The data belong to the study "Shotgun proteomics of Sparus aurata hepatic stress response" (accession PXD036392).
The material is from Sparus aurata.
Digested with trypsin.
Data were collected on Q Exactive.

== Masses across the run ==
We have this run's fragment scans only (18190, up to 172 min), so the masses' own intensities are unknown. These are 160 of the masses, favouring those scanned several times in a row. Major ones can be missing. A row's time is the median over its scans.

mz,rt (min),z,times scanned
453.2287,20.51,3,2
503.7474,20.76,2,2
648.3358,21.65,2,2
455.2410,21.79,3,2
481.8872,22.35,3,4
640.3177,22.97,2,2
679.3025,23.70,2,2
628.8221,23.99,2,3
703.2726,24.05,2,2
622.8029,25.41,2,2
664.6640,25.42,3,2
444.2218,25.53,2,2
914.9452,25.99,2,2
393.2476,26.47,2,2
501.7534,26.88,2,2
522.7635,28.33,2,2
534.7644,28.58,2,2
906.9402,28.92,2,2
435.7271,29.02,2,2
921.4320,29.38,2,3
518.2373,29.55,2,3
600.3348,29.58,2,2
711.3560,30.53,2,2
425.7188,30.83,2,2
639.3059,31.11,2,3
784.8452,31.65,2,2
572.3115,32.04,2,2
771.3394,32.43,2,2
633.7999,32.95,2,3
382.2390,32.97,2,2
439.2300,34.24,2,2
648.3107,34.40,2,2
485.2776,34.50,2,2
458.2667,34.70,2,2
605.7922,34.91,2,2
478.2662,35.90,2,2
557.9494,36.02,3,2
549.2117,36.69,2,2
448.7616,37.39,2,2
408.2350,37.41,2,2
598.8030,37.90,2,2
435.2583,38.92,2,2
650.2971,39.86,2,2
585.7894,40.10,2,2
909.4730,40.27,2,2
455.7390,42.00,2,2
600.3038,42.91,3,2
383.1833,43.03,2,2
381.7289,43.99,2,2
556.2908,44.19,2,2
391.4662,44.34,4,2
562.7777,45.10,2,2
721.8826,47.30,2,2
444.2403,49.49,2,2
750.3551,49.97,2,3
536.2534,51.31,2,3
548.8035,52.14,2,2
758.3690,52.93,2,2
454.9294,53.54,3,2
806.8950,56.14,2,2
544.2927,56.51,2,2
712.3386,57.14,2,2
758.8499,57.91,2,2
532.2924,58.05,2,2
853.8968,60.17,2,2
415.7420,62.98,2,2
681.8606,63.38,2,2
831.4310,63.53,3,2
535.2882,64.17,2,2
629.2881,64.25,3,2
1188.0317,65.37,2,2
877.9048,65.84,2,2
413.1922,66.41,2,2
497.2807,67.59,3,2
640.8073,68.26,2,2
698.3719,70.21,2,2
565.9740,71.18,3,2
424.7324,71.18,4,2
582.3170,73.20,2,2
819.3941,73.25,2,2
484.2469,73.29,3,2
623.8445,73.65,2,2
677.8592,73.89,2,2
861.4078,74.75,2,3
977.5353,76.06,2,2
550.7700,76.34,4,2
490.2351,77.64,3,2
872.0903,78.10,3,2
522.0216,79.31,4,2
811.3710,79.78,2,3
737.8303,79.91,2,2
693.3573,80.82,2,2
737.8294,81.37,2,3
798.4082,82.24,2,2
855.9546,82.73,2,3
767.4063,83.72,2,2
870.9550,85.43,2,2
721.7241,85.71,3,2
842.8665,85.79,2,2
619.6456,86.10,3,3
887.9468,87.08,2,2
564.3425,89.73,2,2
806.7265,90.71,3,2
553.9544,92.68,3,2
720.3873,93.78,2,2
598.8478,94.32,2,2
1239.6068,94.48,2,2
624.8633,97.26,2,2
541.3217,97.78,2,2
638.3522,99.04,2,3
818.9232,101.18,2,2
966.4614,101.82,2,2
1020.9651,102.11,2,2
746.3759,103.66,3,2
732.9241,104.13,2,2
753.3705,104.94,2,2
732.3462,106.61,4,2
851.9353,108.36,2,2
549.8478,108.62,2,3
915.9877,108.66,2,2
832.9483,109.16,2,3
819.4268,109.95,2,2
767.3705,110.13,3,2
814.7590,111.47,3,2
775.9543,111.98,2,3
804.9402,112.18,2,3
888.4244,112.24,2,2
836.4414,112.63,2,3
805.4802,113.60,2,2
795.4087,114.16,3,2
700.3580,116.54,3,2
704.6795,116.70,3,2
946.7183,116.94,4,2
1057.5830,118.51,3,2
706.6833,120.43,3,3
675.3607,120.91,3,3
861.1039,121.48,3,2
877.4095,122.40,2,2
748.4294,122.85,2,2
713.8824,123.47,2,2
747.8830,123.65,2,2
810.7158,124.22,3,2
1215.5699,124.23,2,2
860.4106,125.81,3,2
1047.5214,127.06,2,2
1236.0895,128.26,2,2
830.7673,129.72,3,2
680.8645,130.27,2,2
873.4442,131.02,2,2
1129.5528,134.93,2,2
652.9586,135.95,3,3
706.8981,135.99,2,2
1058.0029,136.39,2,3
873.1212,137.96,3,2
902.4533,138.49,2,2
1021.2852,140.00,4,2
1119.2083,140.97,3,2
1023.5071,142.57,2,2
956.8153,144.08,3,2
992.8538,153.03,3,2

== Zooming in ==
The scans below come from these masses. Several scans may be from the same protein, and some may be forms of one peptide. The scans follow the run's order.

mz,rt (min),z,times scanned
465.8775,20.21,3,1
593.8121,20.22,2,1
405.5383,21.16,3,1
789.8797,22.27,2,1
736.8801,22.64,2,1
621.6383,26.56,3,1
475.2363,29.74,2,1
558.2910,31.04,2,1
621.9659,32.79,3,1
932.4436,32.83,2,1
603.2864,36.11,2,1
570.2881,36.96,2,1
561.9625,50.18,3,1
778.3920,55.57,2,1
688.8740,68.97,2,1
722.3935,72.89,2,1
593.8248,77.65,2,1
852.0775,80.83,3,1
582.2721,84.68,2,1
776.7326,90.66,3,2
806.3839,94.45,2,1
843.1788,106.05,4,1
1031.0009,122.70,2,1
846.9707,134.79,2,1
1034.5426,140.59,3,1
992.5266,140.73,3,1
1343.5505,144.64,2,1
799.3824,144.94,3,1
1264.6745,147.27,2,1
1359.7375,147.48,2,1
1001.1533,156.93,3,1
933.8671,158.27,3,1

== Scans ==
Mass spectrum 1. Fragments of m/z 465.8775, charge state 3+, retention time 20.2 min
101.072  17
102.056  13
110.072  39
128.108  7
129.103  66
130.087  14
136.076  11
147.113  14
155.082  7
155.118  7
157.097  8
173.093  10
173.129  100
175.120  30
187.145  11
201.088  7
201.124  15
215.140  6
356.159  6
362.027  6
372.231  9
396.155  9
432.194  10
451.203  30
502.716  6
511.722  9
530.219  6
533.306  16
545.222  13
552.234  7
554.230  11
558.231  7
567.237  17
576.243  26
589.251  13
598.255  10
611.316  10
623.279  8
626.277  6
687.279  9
Candidates, best first: none found

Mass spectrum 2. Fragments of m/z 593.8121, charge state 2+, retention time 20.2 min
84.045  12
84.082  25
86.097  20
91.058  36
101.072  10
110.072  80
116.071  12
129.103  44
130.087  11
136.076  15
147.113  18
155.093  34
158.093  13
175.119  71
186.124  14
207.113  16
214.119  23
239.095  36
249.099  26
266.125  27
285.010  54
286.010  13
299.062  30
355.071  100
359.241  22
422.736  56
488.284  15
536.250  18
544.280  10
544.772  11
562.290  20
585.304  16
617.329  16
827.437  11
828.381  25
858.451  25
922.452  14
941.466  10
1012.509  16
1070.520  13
Candidates, best first:
- VNEAREELAR, probability 99%
Protein: a variant or close relative of ADP-ribosylation factor (arf2a, A0A671Y214)
Annotated peaks:
84.05 immonium E-H2O
86.10 immonium L/I
158.09 y1-NH3
175.12 y1
186.12 a2
214.12 b2
359.24 y3
422.74 y7++
488.28 y4
544.28 y9++
585.30 precursor-NH3++
617.33 y5
827.44 y7-NH3
828.38 b7
941.47 b8
1012.51 b9
1070.52 y9-NH3

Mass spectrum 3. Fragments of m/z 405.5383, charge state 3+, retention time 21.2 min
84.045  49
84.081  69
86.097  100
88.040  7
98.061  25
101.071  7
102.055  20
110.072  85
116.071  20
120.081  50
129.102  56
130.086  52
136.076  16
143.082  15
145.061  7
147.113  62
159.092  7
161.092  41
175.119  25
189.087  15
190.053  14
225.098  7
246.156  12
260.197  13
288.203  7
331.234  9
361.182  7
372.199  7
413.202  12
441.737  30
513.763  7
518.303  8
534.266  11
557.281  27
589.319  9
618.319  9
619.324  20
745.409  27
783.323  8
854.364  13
Candidates, best first:
- TSGSHGVEEALK, probability 99%
Protein: Vinculin (VCL, A0A671YIS2)
Annotated peaks:
84.05 immonium E-H2O
84.08 immonium K-NH3
86.10 immonium L/I
102.06 immonium E
110.07 immonium H
129.10 y1-H2O
130.09 y1-NH3
145.06 internal SG
147.11 y1
161.09 a2
189.09 b2
225.10 internal SH
260.20 y2
331.23 y3
441.74 y8++
513.76 y10++
557.28 y11++
589.32 y5
745.41 y7

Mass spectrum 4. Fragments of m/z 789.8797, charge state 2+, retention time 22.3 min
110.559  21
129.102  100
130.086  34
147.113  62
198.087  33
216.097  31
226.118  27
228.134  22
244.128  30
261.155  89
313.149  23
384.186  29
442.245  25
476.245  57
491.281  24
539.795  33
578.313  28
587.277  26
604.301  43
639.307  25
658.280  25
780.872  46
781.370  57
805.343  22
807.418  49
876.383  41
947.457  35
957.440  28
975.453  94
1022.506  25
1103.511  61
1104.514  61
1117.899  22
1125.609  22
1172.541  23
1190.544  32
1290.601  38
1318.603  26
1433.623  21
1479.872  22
Candidates, best first:
- EEQDRFAVQSQNK, probability 98%
Protein: Acetyl-CoA acetyltransferase 2 (ACAT2, A0A671V261)
Annotated peaks:
129.10 y1-H2O
130.09 y1-NH3
147.11 y1
198.09 internal QS-H2O
216.10 internal QS
228.13 internal VQ
244.13 y2-NH3
261.16 y2
476.25 y4
587.28 y5-NH3
604.30 y5
658.28 b5
780.87 precursor-H2O++
781.37 precursor-NH3++
805.34 b6
876.38 b7
947.46 a8
957.44 b8-H2O
975.45 b8
1103.51 b9
1104.51 b9 iso1
1172.54 b10-H2O
1190.54 b10
1290.60 a11
1318.60 b11

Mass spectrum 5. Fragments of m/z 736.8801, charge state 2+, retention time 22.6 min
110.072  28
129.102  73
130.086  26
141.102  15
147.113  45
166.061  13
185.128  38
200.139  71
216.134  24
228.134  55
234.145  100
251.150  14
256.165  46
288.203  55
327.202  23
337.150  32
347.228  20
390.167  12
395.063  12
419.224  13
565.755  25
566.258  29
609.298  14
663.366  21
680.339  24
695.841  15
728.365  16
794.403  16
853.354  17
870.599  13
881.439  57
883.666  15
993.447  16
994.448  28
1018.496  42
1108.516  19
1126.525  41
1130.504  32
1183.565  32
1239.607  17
Candidates, best first:
- IAAAQHSMTGSAISK, probability 99%
Protein: Phosphatidylinositol-binding clathrin assembly protein (si:ch211-200p22.4, A0A671W062)
Annotated peaks:
110.07 immonium H
129.10 y1-H2O
130.09 y1-NH3
147.11 y1
185.13 b2
216.13 y2-H2O
234.15 y2
256.17 b3
327.20 b4
347.23 y3
609.30 y12++
663.37 y7
680.34 y14++
728.37 precursor-NH3++
794.40 y8
881.44 y9
1018.50 y10
1108.52 b12-H2O
1126.53 b12
1239.61 b13

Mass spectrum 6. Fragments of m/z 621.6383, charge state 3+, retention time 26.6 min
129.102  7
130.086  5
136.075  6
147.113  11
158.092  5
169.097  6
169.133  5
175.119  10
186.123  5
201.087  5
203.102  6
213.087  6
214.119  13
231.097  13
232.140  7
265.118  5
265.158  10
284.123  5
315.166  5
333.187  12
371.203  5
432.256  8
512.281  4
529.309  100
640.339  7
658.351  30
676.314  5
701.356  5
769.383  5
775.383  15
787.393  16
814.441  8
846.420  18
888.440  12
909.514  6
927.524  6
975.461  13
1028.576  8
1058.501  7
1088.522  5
Candidates, best first:
- VNGNHGPVAETEEPVTGR, probability 99%
Protein: Phenylalanine-4-hydroxylase (PAH, A0A671WT04)
Annotated peaks:
158.09 y1-NH3
175.12 y1
186.12 a2
201.09 internal AE
203.10 internal ET-CO
213.09 internal ET-H2O
214.12 b2
231.10 internal ET
232.14 y2
265.16 y5++
333.19 y3
432.26 y4
512.28 y5-NH3
529.31 y5
640.34 y6-H2O
658.35 y6
676.31 b7
769.38 y7-H2O
775.38 b8
787.39 y7
846.42 b9
888.44 y8
975.46 b10
1058.50 b11-H2O
1088.52 y10
Probable co-eluting peptide: VNTLIRPDGEK, 2+, precursor 621.35. Ions: y1 147.11, b3 315.17, y6 701.36, y7 814.44, b8 909.51, y8 927.52, y9 1028.58

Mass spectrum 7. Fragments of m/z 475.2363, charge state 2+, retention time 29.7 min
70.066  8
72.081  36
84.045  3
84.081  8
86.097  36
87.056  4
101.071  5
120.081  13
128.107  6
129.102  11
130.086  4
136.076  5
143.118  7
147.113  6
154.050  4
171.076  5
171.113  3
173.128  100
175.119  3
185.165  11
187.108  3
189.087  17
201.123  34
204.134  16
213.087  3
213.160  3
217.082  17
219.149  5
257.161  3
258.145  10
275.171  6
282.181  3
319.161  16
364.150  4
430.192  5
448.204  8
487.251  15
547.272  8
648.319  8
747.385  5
Candidates, best first:
- SEFVPDQK, probability 99%
Protein: Phytanoyl-CoA dioxygenase, peroxisomal (PHYH, A0A671XLR8)
Annotated peaks:
70.07 immonium P
72.08 immonium V
84.05 immonium E-H2O
84.08 immonium K-NH3
101.07 immonium Q
120.08 immonium F
129.10 y1-H2O
130.09 y1-NH3
147.11 y1
189.09 a2
217.08 b2
257.16 y2-H2O
258.15 y2-NH3
275.17 y2
364.15 b3
487.25 y4
Probable co-eluting peptide: SIVTVEDGK, 2+, precursor 474.26. Ions: b2 201.12, y2 204.13, y3 319.16, y4 448.20, y5 547.27, y6 648.32, y7 747.39

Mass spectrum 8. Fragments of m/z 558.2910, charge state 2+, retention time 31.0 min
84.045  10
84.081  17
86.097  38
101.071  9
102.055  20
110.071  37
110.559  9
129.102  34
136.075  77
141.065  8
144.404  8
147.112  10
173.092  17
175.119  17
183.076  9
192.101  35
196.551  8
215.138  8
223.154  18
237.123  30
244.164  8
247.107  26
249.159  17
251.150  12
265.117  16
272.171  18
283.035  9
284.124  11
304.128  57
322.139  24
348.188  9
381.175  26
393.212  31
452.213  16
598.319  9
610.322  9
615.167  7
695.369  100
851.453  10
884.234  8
Candidates, best first:
- YTGVPPADAPK, probability 99%
Protein: UDP-glucuronosyltransferase (UGT1A1, A0A671XNX3)
Annotated peaks:
84.08 immonium K-NH3
129.10 y1-H2O
136.08 immonium Y
147.11 y1
237.12 a2
244.16 y2
247.11 b2-H2O
265.12 b2
284.12 internal PAD
304.13 b3-H2O
322.14 b3
348.19 y7++
381.18 internal PPAD
452.21 internal PPADA
598.32 y6
695.37 y7
851.45 y9

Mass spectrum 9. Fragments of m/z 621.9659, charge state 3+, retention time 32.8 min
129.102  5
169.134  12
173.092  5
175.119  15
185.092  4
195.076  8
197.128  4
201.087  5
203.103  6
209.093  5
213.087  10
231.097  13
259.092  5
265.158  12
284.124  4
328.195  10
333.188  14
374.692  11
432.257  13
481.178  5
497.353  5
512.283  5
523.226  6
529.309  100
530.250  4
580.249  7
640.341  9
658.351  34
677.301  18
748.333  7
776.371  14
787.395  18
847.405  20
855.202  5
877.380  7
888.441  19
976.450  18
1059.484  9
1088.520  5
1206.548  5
Against scan 6, this peptide measures about 0.98 Da heavier. Recurring here: that scan's y3, y4, y5, y5++, y6, y7, y8 and y10. Moved by the same mass: that scan's b7 to 677.30, b8 to 776.37, b9 to 847.41, b10 to 976.45.
Candidates, best first:
- VN(+0.98)GNHGPVAETEEPVTGR, probability 85%
- VNGN(+0.98)HGPVAETEEPVTGR, probability 10%
The site of the modification is ambiguous.
Protein: Phenylalanine-4-hydroxylase (PAH, A0A671WT04)
Annotated peaks (best match):
169.13 internal PV-CO
173.09 internal AE-CO
175.12 y1
197.13 internal PV
201.09 internal AE
203.10 internal ET-CO
213.09 internal ET-H2O
231.10 internal ET
259.09 internal EE
265.16 y5++
333.19 y3
432.26 y4
512.28 y5-NH3
523.23 b5
529.31 y5
530.25 b11-H2O++
580.25 b6
640.34 y6-H2O
658.35 y6
677.30 b7
776.37 b8
787.40 y7
847.41 b9
888.44 y8
976.45 b10
1059.48 b11-H2O
1088.52 y10
1206.55 b12

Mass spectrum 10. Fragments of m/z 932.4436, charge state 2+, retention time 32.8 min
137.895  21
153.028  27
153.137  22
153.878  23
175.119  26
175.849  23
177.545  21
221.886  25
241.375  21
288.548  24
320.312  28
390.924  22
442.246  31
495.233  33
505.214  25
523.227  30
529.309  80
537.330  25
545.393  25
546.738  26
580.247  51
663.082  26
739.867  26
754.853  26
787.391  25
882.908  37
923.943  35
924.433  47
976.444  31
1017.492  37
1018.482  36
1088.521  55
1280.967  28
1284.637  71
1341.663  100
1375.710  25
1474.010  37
The same neutral mass as scan 9, in a different charge state and at about the same time. The peaks in common include that scan's b5, b6, b10, y1, y5, y7 and y10.
Candidates, best first:
- VN(+0.98)GNHGPVAETEEPVTGR, probability 80%
- VNGN(+0.98)HGPVAETEEPVTGR, probability 15%
The site of the modification is ambiguous.
Protein: Phenylalanine-4-hydroxylase (PAH, A0A671WT04)
Annotated peaks (best match):
175.12 y1
495.23 a5
505.21 b5-H2O
523.23 b5
529.31 y5
580.25 b6
739.87 y14++
787.39 y7
882.91 y17++
923.94 precursor-NH3++
976.44 b10
1017.49 y9
1088.52 y10
1284.64 y12
1341.66 y13

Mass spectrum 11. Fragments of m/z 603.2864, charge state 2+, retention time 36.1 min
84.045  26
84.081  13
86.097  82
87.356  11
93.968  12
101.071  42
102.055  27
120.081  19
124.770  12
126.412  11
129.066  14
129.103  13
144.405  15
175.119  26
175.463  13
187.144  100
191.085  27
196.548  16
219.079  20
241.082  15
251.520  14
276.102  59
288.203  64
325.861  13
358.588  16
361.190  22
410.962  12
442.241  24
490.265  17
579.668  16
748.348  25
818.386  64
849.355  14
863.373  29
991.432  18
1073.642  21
Candidates, best first:
- TIQDEESDLR, probability 99%
Protein: N-ethylmaleimide-sensitive factor attachment protein, alpha b (NAPA, A0A671XP81)
Annotated peaks:
84.05 immonium E-H2O
86.10 immonium L/I
101.07 immonium Q
102.06 immonium E
175.12 y1
187.14 a2
288.20 y2
490.27 y4
748.35 y6
863.37 y7
991.43 y8

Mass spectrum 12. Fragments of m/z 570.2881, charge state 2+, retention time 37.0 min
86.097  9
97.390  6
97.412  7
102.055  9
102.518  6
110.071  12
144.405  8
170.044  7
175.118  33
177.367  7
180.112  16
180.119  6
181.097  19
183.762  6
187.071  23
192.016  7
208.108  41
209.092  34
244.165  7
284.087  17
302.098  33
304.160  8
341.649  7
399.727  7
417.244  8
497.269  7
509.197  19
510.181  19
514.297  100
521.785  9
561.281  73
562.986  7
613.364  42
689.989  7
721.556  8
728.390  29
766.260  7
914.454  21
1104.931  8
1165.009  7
Candidates, best first:
- QPGEDVPLER, probability 99%
Protein: Acyl-coenzyme A oxidase (ACOX3, A0A671WKM5)
Annotated peaks:
86.10 immonium L/I
102.06 immonium E
175.12 y1
187.07 internal GE
208.11 b2-H2O
209.09 b2-NH3
284.09 internal GED-H2O
302.10 internal GED
304.16 y2
417.24 y3
497.27 y4-NH3
509.20 b5-H2O
510.18 b5-NH3
514.30 y4
561.28 precursor-H2O++
613.36 y5
728.39 y6
914.45 y8

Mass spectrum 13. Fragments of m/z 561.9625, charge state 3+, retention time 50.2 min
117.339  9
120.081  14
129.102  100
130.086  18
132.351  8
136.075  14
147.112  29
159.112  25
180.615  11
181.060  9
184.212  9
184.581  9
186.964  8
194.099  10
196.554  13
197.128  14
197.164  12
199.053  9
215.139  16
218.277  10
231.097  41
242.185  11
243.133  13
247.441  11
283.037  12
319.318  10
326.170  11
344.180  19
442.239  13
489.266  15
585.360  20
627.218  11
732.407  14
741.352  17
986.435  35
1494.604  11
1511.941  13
Candidates, best first:
- KLTEIINMDHENVK, probability 99%
Protein: Glycerol-3-phosphate dehydrogenase [NAD(+)] (GPD1, A0A671W6R1)
Annotated peaks:
129.10 y1-H2O
130.09 y1-NH3
147.11 y1
180.62 y3++
242.19 b2
326.17 internal LTE-H2O
344.18 internal LTE
489.27 y4
585.36 b5
741.35 y6
986.44 y8

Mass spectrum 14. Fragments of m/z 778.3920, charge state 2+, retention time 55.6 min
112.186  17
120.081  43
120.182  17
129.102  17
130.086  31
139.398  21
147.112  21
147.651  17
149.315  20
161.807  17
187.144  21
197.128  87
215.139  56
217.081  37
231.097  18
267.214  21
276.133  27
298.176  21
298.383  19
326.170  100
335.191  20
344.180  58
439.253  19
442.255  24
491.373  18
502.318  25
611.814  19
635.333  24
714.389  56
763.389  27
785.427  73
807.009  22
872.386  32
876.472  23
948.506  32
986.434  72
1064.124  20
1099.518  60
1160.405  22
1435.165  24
Candidates, best first:
- LTEIINMDHENVK, probability 99%
Protein: Glycerol-3-phosphate dehydrogenase [NAD(+)] (GPD1, A0A671W6R1)
Annotated peaks:
129.10 y1-H2O
130.09 y1-NH3
147.11 y1
187.14 a2
197.13 b2-H2O
215.14 b2
231.10 internal TE
326.17 b3-H2O
344.18 b3
439.25 b4-H2O
872.39 y7
986.43 y8
1099.52 y9

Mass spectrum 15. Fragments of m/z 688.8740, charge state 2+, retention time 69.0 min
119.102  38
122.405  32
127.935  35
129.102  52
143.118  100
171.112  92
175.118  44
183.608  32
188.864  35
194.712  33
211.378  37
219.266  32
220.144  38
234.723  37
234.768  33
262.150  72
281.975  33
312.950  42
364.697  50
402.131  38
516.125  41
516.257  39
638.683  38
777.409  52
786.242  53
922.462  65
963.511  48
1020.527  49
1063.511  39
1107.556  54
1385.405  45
Candidates, best first:
- AVVSGSVSTVLDSR, probability 99%
Protein: Perilipin (PLIN2, A0A671YVB0)
Annotated peaks:
143.12 a2
171.11 b2
175.12 y1
262.15 y2
777.41 y7
963.51 y9
1020.53 y10
1107.56 y11

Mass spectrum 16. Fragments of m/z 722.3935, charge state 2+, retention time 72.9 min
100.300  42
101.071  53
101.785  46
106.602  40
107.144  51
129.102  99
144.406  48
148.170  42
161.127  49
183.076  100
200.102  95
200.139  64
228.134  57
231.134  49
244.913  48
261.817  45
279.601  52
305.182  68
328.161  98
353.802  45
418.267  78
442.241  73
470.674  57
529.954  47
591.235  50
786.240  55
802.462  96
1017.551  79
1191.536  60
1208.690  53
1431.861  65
Candidates, best first:
- AQQVSQGLDVLTGK, probability 90%
Protein: Vinculin (VCL, A0A671YIS2)
Annotated peaks:
101.07 immonium Q
129.10 y1-H2O
183.08 b2-NH3
200.10 b2
305.18 y3
328.16 b3
418.27 y4
802.46 y8
1017.55 y10

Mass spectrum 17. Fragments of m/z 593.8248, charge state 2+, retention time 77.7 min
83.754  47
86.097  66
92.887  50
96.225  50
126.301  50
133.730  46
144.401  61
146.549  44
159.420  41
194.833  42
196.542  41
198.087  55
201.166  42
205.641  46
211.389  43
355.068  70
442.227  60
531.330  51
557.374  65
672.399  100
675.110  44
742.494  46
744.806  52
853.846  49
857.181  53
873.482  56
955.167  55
Candidates, best first:
- AIEQEKEALR, probability 50%
Protein: Meiosis-specific nuclear structural protein 1 (MNS1, A0A671YN19), if the peptide is right
Annotated peaks:
86.10 immonium L/I
442.23 b4
873.48 y7

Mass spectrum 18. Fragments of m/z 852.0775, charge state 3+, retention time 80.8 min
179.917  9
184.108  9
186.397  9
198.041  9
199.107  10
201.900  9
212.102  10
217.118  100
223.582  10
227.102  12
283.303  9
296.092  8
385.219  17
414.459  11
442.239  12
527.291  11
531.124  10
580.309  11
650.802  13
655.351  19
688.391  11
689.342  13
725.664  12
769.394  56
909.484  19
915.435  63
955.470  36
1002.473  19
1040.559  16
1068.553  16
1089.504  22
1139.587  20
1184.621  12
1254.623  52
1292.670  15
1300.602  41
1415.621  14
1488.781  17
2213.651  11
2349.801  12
Candidates, best first:
- RIDAAQNWLADPNSSPEGEENIK, probability 99%
Protein: Vinculin (VCL, A0A671YIS2)
Annotated peaks:
184.11 b3-H2O++
199.11 internal PE-CO
212.10 internal PN
227.10 internal PE
385.22 b3
527.29 b5
650.80 y12++
655.35 b6
689.34 y6
769.39 b7
915.44 y8
955.47 b8
1002.47 y9
1040.56 a9
1068.55 b9
1089.50 y10
1139.59 b10
1254.62 b11
1300.60 y12
1415.62 y13

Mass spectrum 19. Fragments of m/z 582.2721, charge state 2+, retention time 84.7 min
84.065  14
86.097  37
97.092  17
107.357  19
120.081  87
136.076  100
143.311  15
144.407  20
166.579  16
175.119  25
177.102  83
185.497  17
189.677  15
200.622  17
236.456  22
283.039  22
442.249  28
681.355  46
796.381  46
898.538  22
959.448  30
Candidates, best first:
- GFYDTYLER, probability 99%
Protein: 5-formyltetrahydrofolate cyclo-ligase (MTHFS, A0A671THV6)
Annotated peaks:
86.10 immonium L/I
120.08 immonium F
136.08 immonium Y
175.12 y1
177.10 a2
681.36 y5
796.38 y6
959.45 y7

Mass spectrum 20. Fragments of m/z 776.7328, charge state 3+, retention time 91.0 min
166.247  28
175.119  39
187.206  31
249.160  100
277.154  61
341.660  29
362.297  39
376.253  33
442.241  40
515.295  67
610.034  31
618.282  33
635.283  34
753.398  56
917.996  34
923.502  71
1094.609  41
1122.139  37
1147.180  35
Candidates, best first:
- LYETLEAETGQAVGLHTPGSVR, probability 60%
Protein: Dimethylglycine dehydrogenase, mitochondrial (DMGDH, A0A671VKX2), if the peptide is right
Annotated peaks:
175.12 y1
249.16 a2
277.15 b2
515.30 y5
753.40 y7
923.50 y9

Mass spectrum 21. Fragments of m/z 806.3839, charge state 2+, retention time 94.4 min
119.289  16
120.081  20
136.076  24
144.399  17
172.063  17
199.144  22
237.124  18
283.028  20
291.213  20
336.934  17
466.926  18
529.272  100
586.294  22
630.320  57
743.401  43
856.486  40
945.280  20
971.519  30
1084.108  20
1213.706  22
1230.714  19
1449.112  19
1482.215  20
Candidates, best first:
- YTFDNDLLTPEQR, probability 90%
Protein: Phytanoyl-CoA dioxygenase, peroxisomal (PHYH, A0A671XLR8)
Annotated peaks:
120.08 immonium F
136.08 immonium Y
237.12 a2
529.27 y4
630.32 y5
743.40 y6
856.49 y7
971.52 y8

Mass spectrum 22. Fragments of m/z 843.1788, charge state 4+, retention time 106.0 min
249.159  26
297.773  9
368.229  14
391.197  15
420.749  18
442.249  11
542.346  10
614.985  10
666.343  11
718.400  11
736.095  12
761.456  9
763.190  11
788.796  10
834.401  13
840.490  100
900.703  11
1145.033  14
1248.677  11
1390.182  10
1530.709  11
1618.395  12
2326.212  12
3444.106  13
Candidates, best first:
- YINAVDGLSPNKEEHETYLDLQPTTGVPIR, probability 60%
Protein: Scavenger receptor class B, member 2a (scarb2a, A0A671U7Z2), if the peptide is right
Annotated peaks:
249.16 a2
368.23 y3-NH3
391.20 b3
420.75 y8++
834.40 b15++
840.49 y8
1145.03 b20++

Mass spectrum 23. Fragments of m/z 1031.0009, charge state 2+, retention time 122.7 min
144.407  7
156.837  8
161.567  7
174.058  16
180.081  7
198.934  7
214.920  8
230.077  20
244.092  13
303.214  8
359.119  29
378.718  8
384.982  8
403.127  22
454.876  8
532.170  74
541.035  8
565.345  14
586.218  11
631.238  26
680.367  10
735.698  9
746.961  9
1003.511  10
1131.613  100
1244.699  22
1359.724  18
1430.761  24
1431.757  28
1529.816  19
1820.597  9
Candidates, best first:
- (+42.01)-MDNEVADLPSGPLDVYRK, probability 99%
Protein: Acyl-coenzyme A oxidase (ACOX3, A0A671WKM5)
Annotated peaks:
174.06 b1
230.08 internal DN
244.09 internal NE
303.21 y2
359.12 internal DNE
403.13 b3
532.17 b4
565.35 y4
631.24 b5
680.37 y5
1131.61 y10
1244.70 y11
1359.72 y12
1430.76 y13
1431.76 y13 iso1
1529.82 y14

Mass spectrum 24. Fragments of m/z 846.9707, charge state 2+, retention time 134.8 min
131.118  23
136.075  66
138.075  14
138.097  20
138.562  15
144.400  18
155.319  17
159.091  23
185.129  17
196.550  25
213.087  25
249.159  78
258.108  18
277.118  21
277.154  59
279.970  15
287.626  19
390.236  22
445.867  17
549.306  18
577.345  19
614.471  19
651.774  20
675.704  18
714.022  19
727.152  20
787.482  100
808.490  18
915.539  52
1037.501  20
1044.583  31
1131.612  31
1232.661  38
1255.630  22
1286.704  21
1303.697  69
Candidates, best first:
- YLIATSEQPIAAFLR, probability 99%
Protein: Serine--tRNA ligase, cytoplasmic (SARS1, A0A671UBC4)
Annotated peaks:
136.08 immonium Y
185.13 internal IA
249.16 a2
258.11 internal EQ
277.15 b2
390.24 b3
577.35 y5
787.48 y7
915.54 y8
1044.58 y9
1131.61 y10
1232.66 y11
1303.70 y12

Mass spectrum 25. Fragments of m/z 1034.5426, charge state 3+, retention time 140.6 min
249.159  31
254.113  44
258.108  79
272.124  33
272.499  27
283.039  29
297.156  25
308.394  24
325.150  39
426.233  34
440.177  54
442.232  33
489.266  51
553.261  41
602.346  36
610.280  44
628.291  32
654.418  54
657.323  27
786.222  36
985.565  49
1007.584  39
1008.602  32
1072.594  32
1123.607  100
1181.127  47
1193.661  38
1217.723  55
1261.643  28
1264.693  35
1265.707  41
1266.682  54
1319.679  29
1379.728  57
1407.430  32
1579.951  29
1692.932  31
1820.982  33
Candidates, best first:
- EAAADLGLDPGTAVGASLIDAHAGGLGVIGADVK, probability 90%
Protein: FGGY carbohydrate kinase domain-containing protein (FGGY, A0A671W453)
Annotated peaks:
254.11 b3-H2O
258.11 internal AAD
272.12 b3
325.15 b4-H2O
426.23 internal PGTAV
440.18 b5-H2O
489.27 y5
553.26 b6-H2O
602.35 y6
610.28 b7-H2O
628.29 b7
985.57 y11
1123.61 y25++
1181.13 y26++
1193.66 y13
1264.69 y14
1265.71 y14 iso1
1379.73 y15
1692.93 y18
1820.98 y20

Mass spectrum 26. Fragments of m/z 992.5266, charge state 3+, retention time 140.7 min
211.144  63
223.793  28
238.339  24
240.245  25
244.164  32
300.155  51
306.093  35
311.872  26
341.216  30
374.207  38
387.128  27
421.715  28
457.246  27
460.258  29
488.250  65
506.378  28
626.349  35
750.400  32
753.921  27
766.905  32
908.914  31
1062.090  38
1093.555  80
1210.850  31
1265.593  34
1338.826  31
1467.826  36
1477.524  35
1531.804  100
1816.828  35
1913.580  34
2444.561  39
Candidates, best first:
- ADIINVVSGPITYTPDLLPM(+15.99)VGPHQGVR, probability 60%
Protein: Dimethylglycine dehydrogenase, mitochondrial (DMGDH, A0A671VKX2), if the peptide is right
Annotated peaks:
300.16 b3
341.22 internal IIN
457.25 internal LPM(+15.99)V
626.35 b6
750.40 y7
1093.56 y10
1531.80 y14

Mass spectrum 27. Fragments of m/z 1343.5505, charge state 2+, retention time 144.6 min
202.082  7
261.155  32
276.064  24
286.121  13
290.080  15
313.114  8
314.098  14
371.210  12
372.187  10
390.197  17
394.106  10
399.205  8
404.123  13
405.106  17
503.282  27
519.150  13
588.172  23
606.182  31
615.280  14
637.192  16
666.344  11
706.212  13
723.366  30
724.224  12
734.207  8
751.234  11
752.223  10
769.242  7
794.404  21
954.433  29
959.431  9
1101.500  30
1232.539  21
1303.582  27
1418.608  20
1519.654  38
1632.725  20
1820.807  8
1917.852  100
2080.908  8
Candidates, best first:
- DC(+57.02)ENSYPGMITDAMFC(+57.02)AGYLEGGK, probability 99%
Protein: trypsin (LOC115566653, A0A671WLF8)
Annotated peaks:
202.08 internal NS
261.16 y3
276.06 b2
286.12 internal PGM
290.08 internal C(+57.02)E
372.19 y4-H2O
390.20 y4
399.21 internal PGMI
404.12 internal C(+57.02)EN
405.11 b3
503.28 y5
519.15 b4
588.17 b5-H2O
606.18 b5
615.28 internal PGMITD
666.34 y6
723.37 y7
751.23 b6-H2O
752.22 b6-NH3
769.24 b6
794.40 y8
954.43 y9
959.43 y18++
1101.50 y10
1232.54 y11
1303.58 y12
1418.61 y13
1519.65 y14
1632.73 y15
1820.81 y17
1917.85 y18
2080.91 y19

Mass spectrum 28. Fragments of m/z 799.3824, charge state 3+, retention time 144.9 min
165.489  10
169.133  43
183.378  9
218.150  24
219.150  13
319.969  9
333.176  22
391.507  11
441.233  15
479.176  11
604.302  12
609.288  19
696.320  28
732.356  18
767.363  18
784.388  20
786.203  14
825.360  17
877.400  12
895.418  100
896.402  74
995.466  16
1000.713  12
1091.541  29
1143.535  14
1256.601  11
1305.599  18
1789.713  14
Candidates, best first:
- YPITEYQPVYFVAESFEDAK, probability 99%
Protein: Phenylalanine-4-hydroxylase (PAH, A0A671WT04)
Annotated peaks:
218.15 y2
333.18 y3
441.23 internal PITE
479.18 internal SFED
604.30 b5
609.29 y5
696.32 y6
732.36 internal PITEYQ
767.36 b6
825.36 y7
895.42 b7
896.40 y8
995.47 y9
1091.54 b9
1305.60 y11

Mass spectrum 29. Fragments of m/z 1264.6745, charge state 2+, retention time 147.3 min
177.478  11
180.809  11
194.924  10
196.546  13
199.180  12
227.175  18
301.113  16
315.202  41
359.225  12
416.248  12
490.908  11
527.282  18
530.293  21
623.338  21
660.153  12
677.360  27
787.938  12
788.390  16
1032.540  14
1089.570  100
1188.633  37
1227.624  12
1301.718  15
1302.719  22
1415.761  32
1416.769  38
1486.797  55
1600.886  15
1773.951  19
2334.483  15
Candidates, best first:
- LLANDLDSSLANLVGNLQFGGTPAK, probability 99%
Protein: Phosphatidylinositol-binding clathrin assembly protein (si:ch211-200p22.4, A0A671W062)
Annotated peaks:
199.18 a2
227.18 b2
301.11 internal AND
315.20 y3
416.25 y4
527.28 b5
530.29 y6
623.34 b6-NH3
677.36 y7
788.39 y8-NH3
1032.54 y10
1089.57 y11
1188.63 y12
1227.62 b12
1301.72 y13
1302.72 y13 iso1
1415.76 y14
1416.77 y14 iso1
1486.80 y15
1773.95 y18

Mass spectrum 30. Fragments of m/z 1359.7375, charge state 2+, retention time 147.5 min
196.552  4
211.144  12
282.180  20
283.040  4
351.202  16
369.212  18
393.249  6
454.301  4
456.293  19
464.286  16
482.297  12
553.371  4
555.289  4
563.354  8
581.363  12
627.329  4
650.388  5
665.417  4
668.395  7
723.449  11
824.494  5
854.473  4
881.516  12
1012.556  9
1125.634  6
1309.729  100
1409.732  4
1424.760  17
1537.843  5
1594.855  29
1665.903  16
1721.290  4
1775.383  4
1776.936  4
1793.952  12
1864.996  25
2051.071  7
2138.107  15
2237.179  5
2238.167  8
Candidates, best first:
- PLASIVSWAQAGLDPSIMGTGPIPAIR, probability 99%
Protein: Acetyl-CoA acetyltransferase 2 (ACAT2, A0A671V261)
Annotated peaks:
211.14 b2
282.18 b3
351.20 b4-H2O
369.21 b4
454.30 a5
456.29 y4
464.29 b5-H2O
482.30 b5
553.37 a6
563.35 b6-H2O
581.36 b6
650.39 b7-H2O
668.40 b7
723.45 y7
824.49 y8
854.47 b8
881.52 y9
1012.56 y10
1125.63 y11
1309.73 y13
1409.73 b14
1424.76 y14
1537.84 y15
1594.86 y16
1665.90 y17
1776.94 y18-NH3
1793.95 y18
1865.00 y19
2051.07 y20
2138.11 y21
2237.18 y22
2238.17 y22 iso1

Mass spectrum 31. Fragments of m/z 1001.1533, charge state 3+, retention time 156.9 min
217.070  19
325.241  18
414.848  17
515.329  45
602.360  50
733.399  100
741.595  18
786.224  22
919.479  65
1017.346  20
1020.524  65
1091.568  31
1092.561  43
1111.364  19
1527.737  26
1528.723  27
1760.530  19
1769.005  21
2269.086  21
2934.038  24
Candidates, best first:
- LGTPEEIANLAAYMSSDFATWMSGAVIR, probability 90%
Protein: 2,4-dienoyl-CoA reductase [(3E)-enoyl-CoA-producing], mitochondrial (DECR1, A0A671UXB6)
Annotated peaks:
515.33 y5
602.36 y6
733.40 y7
919.48 y8
1020.52 y9
1091.57 y10
1092.56 b11-NH3
1527.74 y14

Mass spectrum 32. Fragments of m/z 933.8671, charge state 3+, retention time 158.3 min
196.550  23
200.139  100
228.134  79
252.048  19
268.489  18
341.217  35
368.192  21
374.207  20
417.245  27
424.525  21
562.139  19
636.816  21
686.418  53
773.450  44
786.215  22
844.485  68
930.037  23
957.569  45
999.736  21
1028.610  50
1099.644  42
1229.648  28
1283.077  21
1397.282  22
Candidates, best first:
- NIIPYITLSTGAIETLAAIASGLVIER, probability 90%
Protein: Solute carrier family 2 member 9 (SLC2A9, A0A671UK17)
Annotated peaks:
200.14 a2
228.13 b2
341.22 b3
374.21 internal IPY
417.25 y3
686.42 y6
773.45 y7
844.49 y8
957.57 y9
1028.61 y10
1099.64 y11

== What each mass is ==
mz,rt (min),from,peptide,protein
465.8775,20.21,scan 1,not assigned,-
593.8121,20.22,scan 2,VNEAREELAR,a variant or close relative of arf2a
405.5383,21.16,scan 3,TSGSHGVEEALK,VCL
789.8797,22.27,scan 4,EEQDRFAVQSQNK,ACAT2
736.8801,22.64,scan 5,IAAAQHSMTGSAISK,si:ch211-200p22.4
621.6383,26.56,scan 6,VNGNHGPVAETEEPVTGR,PAH
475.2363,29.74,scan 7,SEFVPDQK,PHYH
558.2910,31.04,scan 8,YTGVPPADAPK,UGT1A1
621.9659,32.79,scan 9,VN(+0.98)GNHGPVAETEEPVTGR (site uncertain),PAH
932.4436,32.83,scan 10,VN(+0.98)GNHGPVAETEEPVTGR (site uncertain),PAH
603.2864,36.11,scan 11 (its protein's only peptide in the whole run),TIQDEESDLR,NAPA (rests on one peptide)
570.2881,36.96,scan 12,QPGEDVPLER,ACOX3
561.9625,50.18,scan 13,KLTEIINMDHENVK,GPD1
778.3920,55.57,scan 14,LTEIINMDHENVK,GPD1
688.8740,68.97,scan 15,AVVSGSVSTVLDSR,PLIN2
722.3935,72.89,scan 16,AQQVSQGLDVLTGK,VCL
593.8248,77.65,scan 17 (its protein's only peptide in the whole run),AIEQEKEALR (uncertain),"MNS1, if the peptide is right (rests on one peptide)"
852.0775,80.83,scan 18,RIDAAQNWLADPNSSPEGEENIK,VCL
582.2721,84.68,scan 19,GFYDTYLER,MTHFS
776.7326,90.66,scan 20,LYETLEAETGQAVGLHTPGSVR (uncertain),"DMGDH, if the peptide is right"
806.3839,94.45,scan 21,YTFDNDLLTPEQR,PHYH
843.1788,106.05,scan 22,YINAVDGLSPNKEEHETYLDLQPTTGVPIR (uncertain),"scarb2a, if the peptide is right"
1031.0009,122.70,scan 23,(+42.01)-MDNEVADLPSGPLDVYRK,ACOX3
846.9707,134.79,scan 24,YLIATSEQPIAAFLR,SARS1
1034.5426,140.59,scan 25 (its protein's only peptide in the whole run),EAAADLGLDPGTAVGASLIDAHAGGLGVIGADVK,FGGY (rests on one peptide)
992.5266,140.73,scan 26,ADIINVVSGPITYTPDLLPM(+15.99)VGPHQGVR (uncertain),"DMGDH, if the peptide is right"
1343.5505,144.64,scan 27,DC(+57.02)ENSYPGMITDAMFC(+57.02)AGYLEGGK,trypsin (A0A671WLF8)
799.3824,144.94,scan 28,YPITEYQPVYFVAESFEDAK,PAH
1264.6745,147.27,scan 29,LLANDLDSSLANLVGNLQFGGTPAK,si:ch211-200p22.4
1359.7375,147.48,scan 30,PLASIVSWAQAGLDPSIMGTGPIPAIR,ACAT2
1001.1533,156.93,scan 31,LGTPEEIANLAAYMSSDFATWMSGAVIR,DECR1
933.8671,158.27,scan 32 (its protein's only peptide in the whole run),NIIPYITLSTGAIETLAAIASGLVIER,SLC2A9 (rests on one peptide)

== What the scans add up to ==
- Scans 3, 16 and 18: 3 peptides of Vinculin (VCL, A0A671YIS2). These scans cover residues 217-228, 353-366 and 387-409 of its 1066 residues.
- Scans 4 and 30: 2 peptides of Acetyl-CoA acetyltransferase 2 (ACAT2, A0A671V261). These scans cover residues 178-190 and 278-304 of its 399 residues.
- Scans 5 and 29: 2 peptides of Phosphatidylinositol-binding clathrin assembly protein (si:ch211-200p22.4, A0A671W062). These scans cover residues 10-24 and 488-512 of its 632 residues.
- Scans 6, 9, 10 and 28: 2 peptides of Phenylalanine-4-hydroxylase (PAH, A0A671WT04). These scans cover residues 8-25 and 386-405 of its 467 residues.
- Scans 7 and 21: 2 peptides of Phytanoyl-CoA dioxygenase, peroxisomal (PHYH, A0A671XLR8). These scans cover residues 44-56 and 107-114 of its 336 residues.
- Scans 12 and 23: 2 peptides of Acyl-coenzyme A oxidase (ACOX3, A0A671WKM5). These scans cover residues 15-32 and 70-79 of its 707 residues.
- Scans 13 and 14: 2 peptides of Glycerol-3-phosphate dehydrogenase [NAD(+)] (GPD1, A0A671W6R1). These scans cover residues 50-63 of its 351 residues.